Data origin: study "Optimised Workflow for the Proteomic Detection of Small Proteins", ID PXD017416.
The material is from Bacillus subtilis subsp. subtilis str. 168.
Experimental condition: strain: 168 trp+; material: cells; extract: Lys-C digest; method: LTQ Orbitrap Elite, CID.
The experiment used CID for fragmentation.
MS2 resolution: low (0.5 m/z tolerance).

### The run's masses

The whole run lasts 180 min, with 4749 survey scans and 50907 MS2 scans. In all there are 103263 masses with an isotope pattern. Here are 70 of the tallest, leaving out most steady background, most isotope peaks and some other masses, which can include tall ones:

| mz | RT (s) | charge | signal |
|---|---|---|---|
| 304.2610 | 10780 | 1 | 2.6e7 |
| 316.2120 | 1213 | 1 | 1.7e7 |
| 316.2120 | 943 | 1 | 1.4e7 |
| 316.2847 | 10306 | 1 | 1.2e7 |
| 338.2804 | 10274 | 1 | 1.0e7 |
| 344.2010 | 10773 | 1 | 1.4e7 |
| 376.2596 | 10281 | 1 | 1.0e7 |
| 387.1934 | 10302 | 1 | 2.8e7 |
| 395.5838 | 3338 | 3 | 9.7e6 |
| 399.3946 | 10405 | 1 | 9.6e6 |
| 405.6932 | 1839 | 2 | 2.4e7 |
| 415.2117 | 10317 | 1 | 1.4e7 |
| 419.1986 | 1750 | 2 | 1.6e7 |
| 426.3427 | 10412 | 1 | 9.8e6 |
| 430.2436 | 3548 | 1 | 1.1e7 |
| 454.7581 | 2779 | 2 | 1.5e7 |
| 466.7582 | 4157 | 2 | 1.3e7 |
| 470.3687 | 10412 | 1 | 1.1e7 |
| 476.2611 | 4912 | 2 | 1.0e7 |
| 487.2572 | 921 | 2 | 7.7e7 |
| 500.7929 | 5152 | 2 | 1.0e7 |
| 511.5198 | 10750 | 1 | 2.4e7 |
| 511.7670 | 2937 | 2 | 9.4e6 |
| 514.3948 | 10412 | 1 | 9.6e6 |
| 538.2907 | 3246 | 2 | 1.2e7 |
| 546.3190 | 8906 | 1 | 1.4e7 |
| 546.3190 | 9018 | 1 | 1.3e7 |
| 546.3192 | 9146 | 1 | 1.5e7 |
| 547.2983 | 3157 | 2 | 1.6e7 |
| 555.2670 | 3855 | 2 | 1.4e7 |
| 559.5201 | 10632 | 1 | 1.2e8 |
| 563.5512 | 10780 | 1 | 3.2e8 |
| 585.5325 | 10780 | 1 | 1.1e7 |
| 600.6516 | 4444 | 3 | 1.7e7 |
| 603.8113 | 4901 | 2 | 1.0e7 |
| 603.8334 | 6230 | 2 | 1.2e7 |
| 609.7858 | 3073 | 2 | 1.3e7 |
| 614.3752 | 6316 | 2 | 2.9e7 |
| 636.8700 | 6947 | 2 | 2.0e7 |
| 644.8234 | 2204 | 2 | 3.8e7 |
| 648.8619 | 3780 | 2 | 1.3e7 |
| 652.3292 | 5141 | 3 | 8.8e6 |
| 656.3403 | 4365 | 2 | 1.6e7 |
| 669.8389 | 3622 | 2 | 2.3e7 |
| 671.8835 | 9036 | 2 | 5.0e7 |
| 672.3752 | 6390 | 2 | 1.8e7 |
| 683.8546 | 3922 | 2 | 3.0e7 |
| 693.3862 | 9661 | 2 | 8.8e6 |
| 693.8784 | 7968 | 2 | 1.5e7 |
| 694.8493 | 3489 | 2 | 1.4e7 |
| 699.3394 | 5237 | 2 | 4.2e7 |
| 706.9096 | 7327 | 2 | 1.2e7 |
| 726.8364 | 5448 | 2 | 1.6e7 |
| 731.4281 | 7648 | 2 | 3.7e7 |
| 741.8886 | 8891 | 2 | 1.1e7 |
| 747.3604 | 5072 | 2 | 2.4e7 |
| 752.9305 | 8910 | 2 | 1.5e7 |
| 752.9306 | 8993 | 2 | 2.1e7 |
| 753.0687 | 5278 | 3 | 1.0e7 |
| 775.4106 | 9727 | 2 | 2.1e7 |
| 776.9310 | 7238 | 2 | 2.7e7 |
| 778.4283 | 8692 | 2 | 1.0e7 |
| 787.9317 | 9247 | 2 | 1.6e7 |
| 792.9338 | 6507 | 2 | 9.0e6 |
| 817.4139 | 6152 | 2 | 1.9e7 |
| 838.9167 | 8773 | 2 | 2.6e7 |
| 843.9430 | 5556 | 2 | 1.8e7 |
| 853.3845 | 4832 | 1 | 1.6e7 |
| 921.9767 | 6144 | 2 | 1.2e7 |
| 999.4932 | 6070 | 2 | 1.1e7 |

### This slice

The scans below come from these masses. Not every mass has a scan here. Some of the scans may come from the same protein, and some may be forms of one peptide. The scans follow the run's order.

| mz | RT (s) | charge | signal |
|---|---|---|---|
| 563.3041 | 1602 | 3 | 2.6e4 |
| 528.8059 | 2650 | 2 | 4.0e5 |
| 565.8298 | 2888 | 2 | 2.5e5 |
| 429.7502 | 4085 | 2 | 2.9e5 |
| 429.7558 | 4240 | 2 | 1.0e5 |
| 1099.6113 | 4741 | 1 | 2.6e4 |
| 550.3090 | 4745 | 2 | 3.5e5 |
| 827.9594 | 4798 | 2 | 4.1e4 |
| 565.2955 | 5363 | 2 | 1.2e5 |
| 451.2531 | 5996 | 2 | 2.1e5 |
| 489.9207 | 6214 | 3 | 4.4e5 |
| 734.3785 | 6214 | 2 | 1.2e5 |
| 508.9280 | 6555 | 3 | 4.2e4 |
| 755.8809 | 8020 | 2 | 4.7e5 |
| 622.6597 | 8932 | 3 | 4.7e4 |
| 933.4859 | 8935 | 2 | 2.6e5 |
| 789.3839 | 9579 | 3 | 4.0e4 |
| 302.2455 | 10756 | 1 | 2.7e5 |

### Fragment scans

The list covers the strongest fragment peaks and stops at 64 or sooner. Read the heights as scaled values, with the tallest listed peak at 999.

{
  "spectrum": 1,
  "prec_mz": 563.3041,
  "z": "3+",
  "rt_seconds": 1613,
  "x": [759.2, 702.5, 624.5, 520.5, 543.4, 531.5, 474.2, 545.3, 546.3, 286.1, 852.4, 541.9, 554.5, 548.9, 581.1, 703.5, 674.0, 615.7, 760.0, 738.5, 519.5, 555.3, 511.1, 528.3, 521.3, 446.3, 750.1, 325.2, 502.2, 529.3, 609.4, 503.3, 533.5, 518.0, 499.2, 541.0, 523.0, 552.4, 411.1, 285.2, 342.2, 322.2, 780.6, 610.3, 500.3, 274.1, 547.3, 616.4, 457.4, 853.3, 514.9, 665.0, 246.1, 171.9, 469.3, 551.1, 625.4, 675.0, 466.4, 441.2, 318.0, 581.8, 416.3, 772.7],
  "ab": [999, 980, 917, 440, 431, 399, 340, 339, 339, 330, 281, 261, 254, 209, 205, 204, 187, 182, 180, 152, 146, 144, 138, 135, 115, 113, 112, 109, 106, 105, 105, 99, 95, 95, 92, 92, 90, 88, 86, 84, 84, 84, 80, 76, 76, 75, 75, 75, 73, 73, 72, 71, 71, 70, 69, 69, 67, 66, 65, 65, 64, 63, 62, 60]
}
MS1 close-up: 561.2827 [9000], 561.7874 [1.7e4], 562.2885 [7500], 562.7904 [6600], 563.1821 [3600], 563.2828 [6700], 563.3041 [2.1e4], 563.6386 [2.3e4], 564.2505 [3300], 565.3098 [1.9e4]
Likeliest peptide: [Carbamyl]-QIGVSVSHVPHSNRK (probable, 85%) or something unlisted (outside chance, 15%)
From: Uncharacterized protein YqaP (yqaP, P45913)
Ion assignments:
- y6, 738.5
- y9^2, 531.5
- y10^2, 581.1
- y11^2, 624.5
- y12^2, 674.0
- y13^2, 702.5
- y14^2, 759.2
- b1, 171.9
- b3, 342.2
- b4, 441.2
- b5, 528.3
- y12-H2O^2, 665.0
- b3-NH3, 325.2
- b6-H2O, 609.4
- b2 or y2-H2O, 285.2

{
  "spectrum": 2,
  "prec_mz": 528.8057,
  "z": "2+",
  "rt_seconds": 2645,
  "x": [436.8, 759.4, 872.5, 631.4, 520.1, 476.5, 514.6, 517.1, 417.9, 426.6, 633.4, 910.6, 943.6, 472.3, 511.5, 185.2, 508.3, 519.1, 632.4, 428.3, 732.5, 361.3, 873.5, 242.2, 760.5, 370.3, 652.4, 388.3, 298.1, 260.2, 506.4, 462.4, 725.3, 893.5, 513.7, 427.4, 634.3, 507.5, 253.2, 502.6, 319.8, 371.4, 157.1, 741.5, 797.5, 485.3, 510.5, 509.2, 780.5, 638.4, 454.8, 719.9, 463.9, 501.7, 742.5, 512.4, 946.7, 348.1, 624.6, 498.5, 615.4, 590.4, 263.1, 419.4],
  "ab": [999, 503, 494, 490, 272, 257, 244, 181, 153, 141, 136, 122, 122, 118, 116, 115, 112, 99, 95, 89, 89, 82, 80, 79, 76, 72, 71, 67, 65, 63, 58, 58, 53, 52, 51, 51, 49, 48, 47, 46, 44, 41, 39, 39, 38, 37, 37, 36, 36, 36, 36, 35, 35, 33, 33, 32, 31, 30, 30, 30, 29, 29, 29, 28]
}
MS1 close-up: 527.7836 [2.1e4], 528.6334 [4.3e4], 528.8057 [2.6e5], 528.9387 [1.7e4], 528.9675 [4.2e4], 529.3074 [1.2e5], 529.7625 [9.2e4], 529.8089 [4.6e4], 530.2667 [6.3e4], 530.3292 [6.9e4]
Likeliest peptide: LALQNEQLK (secure, 99%)
From: Uncharacterized protein YqaP (yqaP, P45913)
Ion assignments:
- y2, 260.2
- y3, 388.3
- y5, 631.4
- y6, 759.4
- y7, 872.5
- y7^2, 436.8
- y8, 943.6
- y8^2, 472.3
- b2, 185.2
- b7, 797.5
- b8, 910.6
- y2-H2O, 242.2
- y3-H2O, 370.3
- y6-H2O, 741.5
- b6-NH3, 652.4
- b7-NH3, 780.5
- b8-NH3, 893.5
- a2, 157.1
- precursor-H2O^2, 520.1
- y5 isotope, 632.4
- y6 isotope, 760.5
- y7 isotope, 873.5

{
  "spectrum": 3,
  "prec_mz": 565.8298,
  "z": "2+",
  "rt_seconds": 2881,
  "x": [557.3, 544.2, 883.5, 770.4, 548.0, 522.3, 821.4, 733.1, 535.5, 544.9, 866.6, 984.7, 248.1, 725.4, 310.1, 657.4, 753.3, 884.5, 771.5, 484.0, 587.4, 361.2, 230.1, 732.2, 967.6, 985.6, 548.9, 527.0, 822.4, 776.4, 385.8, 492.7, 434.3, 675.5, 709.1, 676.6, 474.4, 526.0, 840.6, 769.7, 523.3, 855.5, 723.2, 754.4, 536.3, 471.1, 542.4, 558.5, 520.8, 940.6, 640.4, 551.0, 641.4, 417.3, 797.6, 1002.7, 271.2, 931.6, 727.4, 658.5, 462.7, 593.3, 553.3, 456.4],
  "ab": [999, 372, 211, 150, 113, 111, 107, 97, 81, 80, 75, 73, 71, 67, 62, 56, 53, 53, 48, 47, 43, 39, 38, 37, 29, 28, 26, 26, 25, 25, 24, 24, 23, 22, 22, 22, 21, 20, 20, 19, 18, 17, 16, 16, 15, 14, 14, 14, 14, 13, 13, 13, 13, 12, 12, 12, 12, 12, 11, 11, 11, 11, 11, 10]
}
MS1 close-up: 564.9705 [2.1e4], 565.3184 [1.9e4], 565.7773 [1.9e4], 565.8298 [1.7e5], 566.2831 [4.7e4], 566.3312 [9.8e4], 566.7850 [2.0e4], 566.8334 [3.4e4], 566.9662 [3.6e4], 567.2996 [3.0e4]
Likeliest peptide: [Carbamyl]-RSQELLITK (probable, 85%) or something unlisted (outside chance, 15%)
From: Uncharacterized protein YqaP (yqaP, P45913)
Ion assignments:
- y2, 248.1
- y3, 361.2
- y4, 474.4
- y5, 587.4
- b4, 544.2
- b5, 657.4
- b6, 770.4
- b7, 883.5
- b8, 984.7
- y2-H2O, 230.1
- b6-NH3, 753.3
- b7-NH3, 866.6
- b8-NH3, 967.6
- precursor-H2O^2, 557.3
- b5 isotope, 658.5
- b6-NH3 isotope, 754.4
- b6 isotope, 771.5
- b7 isotope, 884.5
- b8 isotope, 985.6

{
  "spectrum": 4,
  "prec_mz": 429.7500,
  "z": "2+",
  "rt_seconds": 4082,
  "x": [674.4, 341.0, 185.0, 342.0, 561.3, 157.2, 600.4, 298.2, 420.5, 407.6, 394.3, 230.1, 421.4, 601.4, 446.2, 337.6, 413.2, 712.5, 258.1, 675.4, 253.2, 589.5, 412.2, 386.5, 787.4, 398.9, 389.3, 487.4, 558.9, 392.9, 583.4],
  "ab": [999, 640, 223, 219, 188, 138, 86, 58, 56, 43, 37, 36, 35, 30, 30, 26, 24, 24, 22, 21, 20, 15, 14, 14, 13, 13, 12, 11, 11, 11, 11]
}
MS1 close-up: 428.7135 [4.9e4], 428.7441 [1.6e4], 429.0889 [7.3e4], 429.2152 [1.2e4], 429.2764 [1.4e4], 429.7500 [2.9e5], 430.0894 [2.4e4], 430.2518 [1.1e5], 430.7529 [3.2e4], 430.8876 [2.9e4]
Likeliest peptide: ALLDGIEK (secure, 99%)
From: Uncharacterized protein YqaP (yqaP, P45913)
Ion assignments:
- y4, 446.2
- y5, 561.3
- y6, 674.4
- y6^2, 337.6
- y7^2, 394.3
- b2, 185.0
- b3, 298.2
- b4, 413.2
- b6, 583.4
- b7, 712.5
- y2-H2O, 258.1
- a2, 157.2
- y6 isotope, 675.4

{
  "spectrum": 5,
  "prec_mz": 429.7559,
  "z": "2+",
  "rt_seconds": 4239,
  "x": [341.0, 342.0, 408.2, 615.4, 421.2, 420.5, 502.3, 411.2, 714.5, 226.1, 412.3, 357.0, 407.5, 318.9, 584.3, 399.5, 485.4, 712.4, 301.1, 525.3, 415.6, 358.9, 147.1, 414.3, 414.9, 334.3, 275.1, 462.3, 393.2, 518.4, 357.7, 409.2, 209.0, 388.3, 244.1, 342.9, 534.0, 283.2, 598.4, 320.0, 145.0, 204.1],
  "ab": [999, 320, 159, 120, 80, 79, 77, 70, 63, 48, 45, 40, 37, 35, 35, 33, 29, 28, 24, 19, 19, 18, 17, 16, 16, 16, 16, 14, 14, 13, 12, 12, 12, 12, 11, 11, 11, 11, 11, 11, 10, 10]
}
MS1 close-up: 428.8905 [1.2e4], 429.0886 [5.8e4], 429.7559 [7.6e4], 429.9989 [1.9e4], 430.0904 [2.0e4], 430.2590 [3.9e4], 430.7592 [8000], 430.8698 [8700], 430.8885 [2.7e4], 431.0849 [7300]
Likeliest peptide: [Carbamyl]-TVLNLQK (probable, 90%)
From: Uncharacterized protein YqaP (yqaP, P45913)
Ion assignments:
- y4, 502.3
- y5, 615.4
- y6, 714.5
- b5, 584.3
- b6, 712.4
- y4-NH3, 485.4
- b2-H2O, 226.1

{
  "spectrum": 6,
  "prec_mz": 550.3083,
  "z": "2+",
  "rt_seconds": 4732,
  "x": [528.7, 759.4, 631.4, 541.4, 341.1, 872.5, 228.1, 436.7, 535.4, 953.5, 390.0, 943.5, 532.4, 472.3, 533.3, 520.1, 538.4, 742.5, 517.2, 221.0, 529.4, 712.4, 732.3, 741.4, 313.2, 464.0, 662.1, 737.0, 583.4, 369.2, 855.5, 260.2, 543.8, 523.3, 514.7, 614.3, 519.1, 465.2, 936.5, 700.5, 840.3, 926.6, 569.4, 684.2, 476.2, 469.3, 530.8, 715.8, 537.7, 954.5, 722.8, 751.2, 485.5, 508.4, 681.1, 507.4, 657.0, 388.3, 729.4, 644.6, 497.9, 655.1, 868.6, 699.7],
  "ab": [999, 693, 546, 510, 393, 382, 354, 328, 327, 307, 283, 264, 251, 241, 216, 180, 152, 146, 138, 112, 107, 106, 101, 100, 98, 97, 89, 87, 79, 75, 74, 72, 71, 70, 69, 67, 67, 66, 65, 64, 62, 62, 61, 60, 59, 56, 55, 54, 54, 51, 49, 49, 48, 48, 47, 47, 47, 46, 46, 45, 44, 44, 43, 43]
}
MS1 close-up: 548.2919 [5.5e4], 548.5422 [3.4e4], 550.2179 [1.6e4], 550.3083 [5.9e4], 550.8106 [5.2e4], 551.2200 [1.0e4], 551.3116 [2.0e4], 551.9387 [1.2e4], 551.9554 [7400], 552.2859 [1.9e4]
Relative to scan 2, this peptide measures about 43.01 Da heavier. Recurring here: scan 2's y2, y3, y5, y6, y7, y7^2, y8 and y8^2. Shifted by that mass: that scan's b2 to 228.1, b8 to 953.5.
Likeliest peptide: [Carbamyl]-LALQNEQLK (probable, 85%) or something unlisted (outside chance, 15%)
From: Uncharacterized protein YqaP (yqaP, P45913)
Ion assignments:
- y2, 260.2
- y3, 388.3
- y4, 517.2
- y5, 631.4
- y6, 759.4
- y7, 872.5
- y7^2, 436.7
- y8, 943.5
- y8^2, 472.3
- b2, 228.1
- b3, 341.1
- b4, 469.3
- b5, 583.4
- b6, 712.4
- b8, 953.5
- y5-NH3, 614.3
- y6-H2O, 741.4
- y6-NH3, 742.5
- y7-NH3, 855.5
- y8-NH3, 926.6
- b8-NH3, 936.5
- a3, 313.2
- precursor-H2O^2, 541.4
- b8 isotope, 954.5

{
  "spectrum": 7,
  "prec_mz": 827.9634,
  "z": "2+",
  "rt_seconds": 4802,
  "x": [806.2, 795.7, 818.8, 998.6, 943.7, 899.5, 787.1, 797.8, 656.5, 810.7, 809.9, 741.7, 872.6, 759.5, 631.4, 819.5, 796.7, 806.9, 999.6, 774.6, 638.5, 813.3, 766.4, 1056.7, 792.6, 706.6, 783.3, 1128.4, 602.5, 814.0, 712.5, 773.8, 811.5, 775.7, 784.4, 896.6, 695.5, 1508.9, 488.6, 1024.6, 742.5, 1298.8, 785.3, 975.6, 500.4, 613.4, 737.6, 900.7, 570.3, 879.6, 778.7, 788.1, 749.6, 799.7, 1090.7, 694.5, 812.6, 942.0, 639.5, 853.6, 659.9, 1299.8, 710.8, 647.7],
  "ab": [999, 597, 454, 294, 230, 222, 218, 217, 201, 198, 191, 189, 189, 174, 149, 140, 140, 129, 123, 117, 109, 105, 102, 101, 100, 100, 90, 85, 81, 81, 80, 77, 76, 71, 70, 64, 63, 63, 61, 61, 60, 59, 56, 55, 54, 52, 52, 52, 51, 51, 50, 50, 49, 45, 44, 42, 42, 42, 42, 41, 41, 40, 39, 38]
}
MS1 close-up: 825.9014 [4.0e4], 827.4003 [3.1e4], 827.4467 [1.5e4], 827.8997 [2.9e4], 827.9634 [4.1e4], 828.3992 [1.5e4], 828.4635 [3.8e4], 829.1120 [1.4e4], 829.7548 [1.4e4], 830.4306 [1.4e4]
Compared with scan 6, the neutral mass is about 555.31 Da heavier. The peaks in common include scan 6's y5, y6, y7 and y8. Moved by the same mass: that scan's b3 to 896.6 (b8 here), b4 to 1024.6 (b9 here), b8 to 1508.9 (b13 here).
Likeliest peptide: ANIEK[Carbamyl]LALQNEQLK (favoured, 65%) or [Carbamyl]-ANIEKLALQNEQLK (outside chance, 20%) or something unlisted (outside chance, 15%)
The doubt is over which residue is modified.
From: Uncharacterized protein YqaP (yqaP, P45913)
Ion assignments for the leading candidate:
- y5, 631.4
- y6, 759.5
- y7, 872.6
- y8, 943.7
- y9, 1056.7
- y13^2, 792.6
- b6, 712.5
- b8, 896.6
- b9, 1024.6
- b13, 1508.9
- y4-NH3, 500.4
- y5-H2O, 613.4
- b6-H2O, 694.5
- b6-NH3, 695.5
- b7-NH3, 766.4
- b8-NH3, 879.6
- precursor-H2O^2, 818.8

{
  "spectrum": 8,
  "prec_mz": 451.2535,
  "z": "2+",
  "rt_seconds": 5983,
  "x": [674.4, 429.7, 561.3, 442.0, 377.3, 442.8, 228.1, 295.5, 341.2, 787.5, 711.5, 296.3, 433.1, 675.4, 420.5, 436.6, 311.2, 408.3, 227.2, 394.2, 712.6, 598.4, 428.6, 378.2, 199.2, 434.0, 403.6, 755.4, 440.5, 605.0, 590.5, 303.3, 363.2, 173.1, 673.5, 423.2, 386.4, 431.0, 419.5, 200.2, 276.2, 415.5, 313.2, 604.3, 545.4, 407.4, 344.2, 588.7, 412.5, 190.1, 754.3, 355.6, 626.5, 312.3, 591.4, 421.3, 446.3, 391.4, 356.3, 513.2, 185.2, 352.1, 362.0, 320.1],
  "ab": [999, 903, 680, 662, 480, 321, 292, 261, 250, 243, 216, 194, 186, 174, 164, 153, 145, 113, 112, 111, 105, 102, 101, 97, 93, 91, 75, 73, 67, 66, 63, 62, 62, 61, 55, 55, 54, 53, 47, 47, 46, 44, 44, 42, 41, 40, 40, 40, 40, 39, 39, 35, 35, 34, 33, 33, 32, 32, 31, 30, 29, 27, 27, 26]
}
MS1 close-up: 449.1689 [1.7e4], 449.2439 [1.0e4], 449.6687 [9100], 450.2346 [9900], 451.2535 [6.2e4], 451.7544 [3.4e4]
Compared with scan 4, this peptide measures about 43.01 Da heavier. Recurring here: scan 4's y4, y5, y6 and y7^2. Shifted by that mass: scan 4's b2 to 228.1, b3 to 341.2, b6 to 626.5, b7 to 755.4.
Likeliest peptide: [Carbamyl]-ALLDGIEK (probable, 85%) or something unlisted (outside chance, 15%)
From: Uncharacterized protein YqaP (yqaP, P45913)
Ion assignments:
- y2, 276.2
- y4, 446.3
- y5, 561.3
- y6, 674.4
- y7, 787.5
- y7^2, 394.2
- b2, 228.1
- b3, 341.2
- b5, 513.2
- b6, 626.5
- b7, 755.4
- a3, 313.2
- a6, 598.4
- precursor-H2O^2, 442.0
- y6 isotope, 675.4

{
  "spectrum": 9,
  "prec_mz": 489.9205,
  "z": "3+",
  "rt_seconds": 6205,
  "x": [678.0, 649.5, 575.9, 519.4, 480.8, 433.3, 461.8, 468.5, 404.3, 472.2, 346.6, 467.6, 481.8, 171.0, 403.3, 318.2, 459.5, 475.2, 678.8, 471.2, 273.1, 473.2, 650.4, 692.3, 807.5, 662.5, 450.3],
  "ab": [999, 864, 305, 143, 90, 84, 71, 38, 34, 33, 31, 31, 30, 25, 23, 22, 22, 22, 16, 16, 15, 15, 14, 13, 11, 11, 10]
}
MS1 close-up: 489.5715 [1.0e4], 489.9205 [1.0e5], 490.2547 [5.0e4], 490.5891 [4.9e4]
Likeliest peptide: LGFLDDDIERFK (secure, 99%)
From: Uncharacterized protein YqaP (yqaP, P45913)
Ion assignments:
- y6, 807.5
- y6^2, 404.3
- y7^2, 461.8
- y8^2, 519.4
- y9^2, 575.9
- y10^2, 649.5
- y11^2, 678.0
- b2, 171.0
- b3, 318.2
- a4, 403.3
- y3-NH3 or y10^3, 433.3

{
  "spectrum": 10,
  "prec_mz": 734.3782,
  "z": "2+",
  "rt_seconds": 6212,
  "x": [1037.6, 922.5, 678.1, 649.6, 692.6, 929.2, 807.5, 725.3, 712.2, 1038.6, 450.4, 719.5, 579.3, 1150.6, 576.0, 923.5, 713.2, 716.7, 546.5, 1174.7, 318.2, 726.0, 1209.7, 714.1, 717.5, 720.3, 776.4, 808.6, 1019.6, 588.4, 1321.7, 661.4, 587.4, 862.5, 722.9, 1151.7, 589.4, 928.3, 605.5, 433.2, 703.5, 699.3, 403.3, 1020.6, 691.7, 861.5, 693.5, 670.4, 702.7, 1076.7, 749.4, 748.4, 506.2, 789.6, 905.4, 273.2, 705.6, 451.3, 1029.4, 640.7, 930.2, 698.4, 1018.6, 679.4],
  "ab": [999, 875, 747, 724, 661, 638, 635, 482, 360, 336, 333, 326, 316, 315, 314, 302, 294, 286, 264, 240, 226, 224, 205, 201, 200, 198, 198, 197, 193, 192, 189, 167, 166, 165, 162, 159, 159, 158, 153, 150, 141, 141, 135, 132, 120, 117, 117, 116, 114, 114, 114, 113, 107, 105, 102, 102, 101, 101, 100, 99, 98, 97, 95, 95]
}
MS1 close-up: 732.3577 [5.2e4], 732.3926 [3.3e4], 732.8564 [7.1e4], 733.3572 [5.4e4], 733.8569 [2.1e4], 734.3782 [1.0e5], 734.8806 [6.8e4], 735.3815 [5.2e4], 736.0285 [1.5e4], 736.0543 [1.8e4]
Same neutral mass as scan 9, at another charge and at about the same time. Recurring here: scan 9's b3, y6, y9^2, y10^2 and y11^2.
Likeliest peptide: LGFLDDDIERFK (secure, 99%)
From: Uncharacterized protein YqaP (yqaP, P45913)
Ion assignments:
- y3, 450.4
- y4, 579.3
- y5, 692.6
- y6, 807.5
- y7, 922.5
- y8, 1037.6
- y9, 1150.6
- y9^2, 576.0
- y10^2, 649.6
- y11^2, 678.1
- b3, 318.2
- b6, 661.4
- b7, 776.4
- b9, 1018.6
- b10, 1174.7
- b11, 1321.7
- y8-H2O, 1019.6
- a4, 403.3
- a7, 748.4
- a8, 861.5
- precursor-H2O^2, 725.3
- y3 isotope, 451.3
- y5 isotope, 693.5
- y6 isotope, 808.6
- y7 isotope, 923.5
- y8 isotope, 1038.6
- y9 isotope, 1151.7

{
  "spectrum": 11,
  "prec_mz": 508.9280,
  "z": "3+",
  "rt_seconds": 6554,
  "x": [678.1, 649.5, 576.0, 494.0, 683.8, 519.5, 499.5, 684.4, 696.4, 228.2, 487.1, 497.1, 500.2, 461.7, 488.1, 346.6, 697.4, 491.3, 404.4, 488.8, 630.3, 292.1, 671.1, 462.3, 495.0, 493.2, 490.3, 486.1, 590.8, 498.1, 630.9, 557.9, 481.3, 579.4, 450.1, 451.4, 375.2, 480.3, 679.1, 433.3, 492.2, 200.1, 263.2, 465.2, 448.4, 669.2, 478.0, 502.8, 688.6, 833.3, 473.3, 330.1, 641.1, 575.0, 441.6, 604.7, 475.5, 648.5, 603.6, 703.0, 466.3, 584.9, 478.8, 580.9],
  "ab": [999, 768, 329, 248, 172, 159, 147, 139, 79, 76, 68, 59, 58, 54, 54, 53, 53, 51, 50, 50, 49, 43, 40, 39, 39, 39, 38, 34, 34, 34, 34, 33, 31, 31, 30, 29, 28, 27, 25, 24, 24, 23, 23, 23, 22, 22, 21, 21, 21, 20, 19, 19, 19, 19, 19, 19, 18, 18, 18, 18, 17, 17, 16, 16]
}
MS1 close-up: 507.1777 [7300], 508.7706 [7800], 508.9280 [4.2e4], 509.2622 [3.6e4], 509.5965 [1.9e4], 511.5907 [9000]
Against scan 10, the neutral mass is about 57.02 Da heavier. Recurring here: that scan's y4, y9^2, y10^2 and y11^2. Shifted by that mass: scan 10's b3 to 375.2, b7 to 833.3.
Likeliest peptide: [Carbamidomethyl]-LGFLDDDIERFK (probable, 85%) or something unlisted (outside chance, 15%)
From: Uncharacterized protein YqaP (yqaP, P45913)
Ion assignments:
- y4, 579.4
- y6^2, 404.4
- y8^2, 519.5
- y9^2, 576.0
- y10^2, 649.5
- y11^2, 678.1
- b2, 228.2
- b3, 375.2
- b7, 833.3
- a2, 200.1

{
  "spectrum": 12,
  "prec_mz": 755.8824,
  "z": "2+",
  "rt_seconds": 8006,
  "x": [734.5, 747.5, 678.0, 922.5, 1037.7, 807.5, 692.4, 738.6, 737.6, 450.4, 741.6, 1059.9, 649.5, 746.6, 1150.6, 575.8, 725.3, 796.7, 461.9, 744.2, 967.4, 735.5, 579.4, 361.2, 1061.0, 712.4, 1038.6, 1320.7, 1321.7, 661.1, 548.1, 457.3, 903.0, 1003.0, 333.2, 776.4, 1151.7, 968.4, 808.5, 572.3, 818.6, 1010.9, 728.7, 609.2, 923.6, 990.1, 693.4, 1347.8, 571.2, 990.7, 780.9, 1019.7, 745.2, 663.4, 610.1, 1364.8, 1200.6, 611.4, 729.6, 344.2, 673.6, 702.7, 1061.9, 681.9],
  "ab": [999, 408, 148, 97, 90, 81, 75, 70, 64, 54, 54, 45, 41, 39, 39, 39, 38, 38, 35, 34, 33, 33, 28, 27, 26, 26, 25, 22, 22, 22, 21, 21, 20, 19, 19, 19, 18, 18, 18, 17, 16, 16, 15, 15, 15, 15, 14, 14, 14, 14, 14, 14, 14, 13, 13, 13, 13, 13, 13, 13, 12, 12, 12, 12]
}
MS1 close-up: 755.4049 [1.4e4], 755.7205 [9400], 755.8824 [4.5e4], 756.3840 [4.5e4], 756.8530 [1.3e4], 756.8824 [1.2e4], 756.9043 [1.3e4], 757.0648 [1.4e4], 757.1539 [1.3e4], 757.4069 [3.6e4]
Relative to scan 11, this peptide measures about 14.01 Da lighter. The peaks in common include that scan's y4, y9^2, y10^2 and y11^2. Shifted by that mass: that scan's b3 to 361.2.
Likeliest peptide: [Carbamyl]-LGFLDDDIERFK (probable, 85%) or something unlisted (outside chance, 15%)
From: Uncharacterized protein YqaP (yqaP, P45913)
Ion assignments:
- y3, 450.4
- y4, 579.4
- y5, 692.4
- y6, 807.5
- y7, 922.5
- y7^2, 461.9
- y8, 1037.7
- y9, 1150.6
- y9^2, 575.8
- y10^2, 649.5
- y11^2, 678.0
- b3, 361.2
- b4-NH3, 457.3
- y5 isotope, 693.4
- y6 isotope, 808.5
- y7 isotope, 923.6
- y8 isotope, 1038.6
- y9 isotope, 1151.7

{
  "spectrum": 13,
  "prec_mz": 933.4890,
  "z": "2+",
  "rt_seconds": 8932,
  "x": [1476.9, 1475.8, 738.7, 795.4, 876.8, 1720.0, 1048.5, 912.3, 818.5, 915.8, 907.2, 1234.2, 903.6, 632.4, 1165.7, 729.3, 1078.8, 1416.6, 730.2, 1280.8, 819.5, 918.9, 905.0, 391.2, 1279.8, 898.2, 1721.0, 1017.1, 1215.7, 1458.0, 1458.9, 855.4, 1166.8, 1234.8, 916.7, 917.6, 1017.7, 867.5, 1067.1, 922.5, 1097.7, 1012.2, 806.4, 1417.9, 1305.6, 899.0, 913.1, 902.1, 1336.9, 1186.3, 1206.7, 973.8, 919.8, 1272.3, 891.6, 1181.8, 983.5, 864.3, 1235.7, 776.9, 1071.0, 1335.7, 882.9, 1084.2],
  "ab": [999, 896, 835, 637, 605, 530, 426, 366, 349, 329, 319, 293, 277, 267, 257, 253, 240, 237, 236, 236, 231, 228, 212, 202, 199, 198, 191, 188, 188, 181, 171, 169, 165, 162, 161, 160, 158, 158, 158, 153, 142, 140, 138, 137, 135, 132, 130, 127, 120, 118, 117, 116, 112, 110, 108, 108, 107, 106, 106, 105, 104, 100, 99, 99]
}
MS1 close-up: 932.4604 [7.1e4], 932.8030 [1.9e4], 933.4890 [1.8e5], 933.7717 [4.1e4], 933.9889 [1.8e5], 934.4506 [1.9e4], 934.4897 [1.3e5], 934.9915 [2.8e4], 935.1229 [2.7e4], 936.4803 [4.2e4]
Likeliest peptide: [Carbamyl]-AYLPVNSFLGETVDGIK (probable, 90%)
From: Ribosomal protein L11 methyltransferase (prmA, P54460)
Ion assignments:
- y6, 632.4
- y8, 818.5
- y10, 1078.8
- y11, 1165.7
- y12, 1279.8
- y14, 1475.8
- y14^2, 738.7
- y15^2, 795.4
- y16^2, 876.8
- b3, 391.2
- b9, 1048.5
- b12, 1335.7
- b16, 1720.0
- a11, 1206.7
- y8 isotope, 819.5
- y11 isotope, 1166.8
- y14 isotope, 1476.9
- b16 isotope, 1721.0

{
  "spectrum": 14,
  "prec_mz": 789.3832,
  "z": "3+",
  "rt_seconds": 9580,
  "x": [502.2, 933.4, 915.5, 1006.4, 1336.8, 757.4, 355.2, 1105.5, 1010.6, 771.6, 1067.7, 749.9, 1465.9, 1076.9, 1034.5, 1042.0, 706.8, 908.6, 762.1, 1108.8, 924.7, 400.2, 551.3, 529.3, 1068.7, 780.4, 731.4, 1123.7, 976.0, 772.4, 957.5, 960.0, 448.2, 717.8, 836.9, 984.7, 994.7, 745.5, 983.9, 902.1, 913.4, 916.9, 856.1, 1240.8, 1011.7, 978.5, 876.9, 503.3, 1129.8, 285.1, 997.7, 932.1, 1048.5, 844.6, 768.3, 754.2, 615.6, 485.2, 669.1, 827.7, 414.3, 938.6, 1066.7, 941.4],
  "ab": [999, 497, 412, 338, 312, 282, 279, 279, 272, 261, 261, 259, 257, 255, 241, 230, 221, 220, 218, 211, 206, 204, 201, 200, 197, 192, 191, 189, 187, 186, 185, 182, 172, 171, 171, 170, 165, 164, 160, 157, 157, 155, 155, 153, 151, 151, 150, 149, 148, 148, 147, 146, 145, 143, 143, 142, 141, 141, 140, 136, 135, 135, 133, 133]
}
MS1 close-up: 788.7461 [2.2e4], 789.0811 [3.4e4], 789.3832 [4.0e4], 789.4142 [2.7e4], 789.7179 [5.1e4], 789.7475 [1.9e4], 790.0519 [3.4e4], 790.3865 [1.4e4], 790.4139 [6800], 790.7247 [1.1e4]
Likeliest peptide: [Carbamyl]-NLEEPQQLLETLADNLPEQE (uncertain, 40%) or something unlisted (uncertain, 60%)
From: Uncharacterized protein YqaP (yqaP, P45913), if the peptide is right
Ion assignments:
- y4, 502.2
- y7, 844.6
- y8, 915.5
- y10, 1129.8
- b3, 400.2
- b4, 529.3
- b9, 1108.8
- b13^2, 762.1
- b16^2, 933.4
- y4-NH3, 485.2
- y9-H2O, 1010.6
- b8-NH3, 978.5
- y4 isotope, 503.3
- y9-H2O isotope, 1011.7

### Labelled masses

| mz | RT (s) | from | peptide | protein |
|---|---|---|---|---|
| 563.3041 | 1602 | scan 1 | [Carbamyl]-QIGVSVSHVPHSNRK | yqaP |
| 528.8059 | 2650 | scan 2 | LALQNEQLK | yqaP |
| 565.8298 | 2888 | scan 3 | [Carbamyl]-RSQELLITK | yqaP |
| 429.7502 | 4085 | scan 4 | ALLDGIEK | yqaP |
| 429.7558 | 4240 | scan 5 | [Carbamyl]-TVLNLQK | yqaP |
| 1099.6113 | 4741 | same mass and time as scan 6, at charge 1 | [Carbamyl]-LALQNEQLK | yqaP |
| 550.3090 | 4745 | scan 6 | [Carbamyl]-LALQNEQLK | yqaP |
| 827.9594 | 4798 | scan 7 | ANIEK[Carbamyl]LALQNEQLK (site uncertain) | yqaP |
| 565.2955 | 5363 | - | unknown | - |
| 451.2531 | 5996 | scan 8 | [Carbamyl]-ALLDGIEK | yqaP |
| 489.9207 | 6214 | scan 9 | LGFLDDDIERFK | yqaP |
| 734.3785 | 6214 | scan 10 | LGFLDDDIERFK | yqaP |
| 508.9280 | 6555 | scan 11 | [Carbamidomethyl]-LGFLDDDIERFK | yqaP |
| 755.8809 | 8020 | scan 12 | [Carbamyl]-LGFLDDDIERFK | yqaP |
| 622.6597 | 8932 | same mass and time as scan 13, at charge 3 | [Carbamyl]-AYLPVNSFLGETVDGIK | prmA |
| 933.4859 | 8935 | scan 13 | [Carbamyl]-AYLPVNSFLGETVDGIK | prmA |
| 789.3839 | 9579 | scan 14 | [Carbamyl]-NLEEPQQLLETLADNLPEQE (only a guess) | yqaP, if the peptide is right |
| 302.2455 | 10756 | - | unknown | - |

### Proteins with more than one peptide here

- Scans 1, 2, 3, 4, 5, 6, 7, 8, 9, 10, 11 and 12: 7 peptides of Uncharacterized protein YqaP (yqaP, P45913). These scans cover residues 16-37, 48-59, 189-211 and 219-226 of its 309 residues. Scan 14 may belong here too.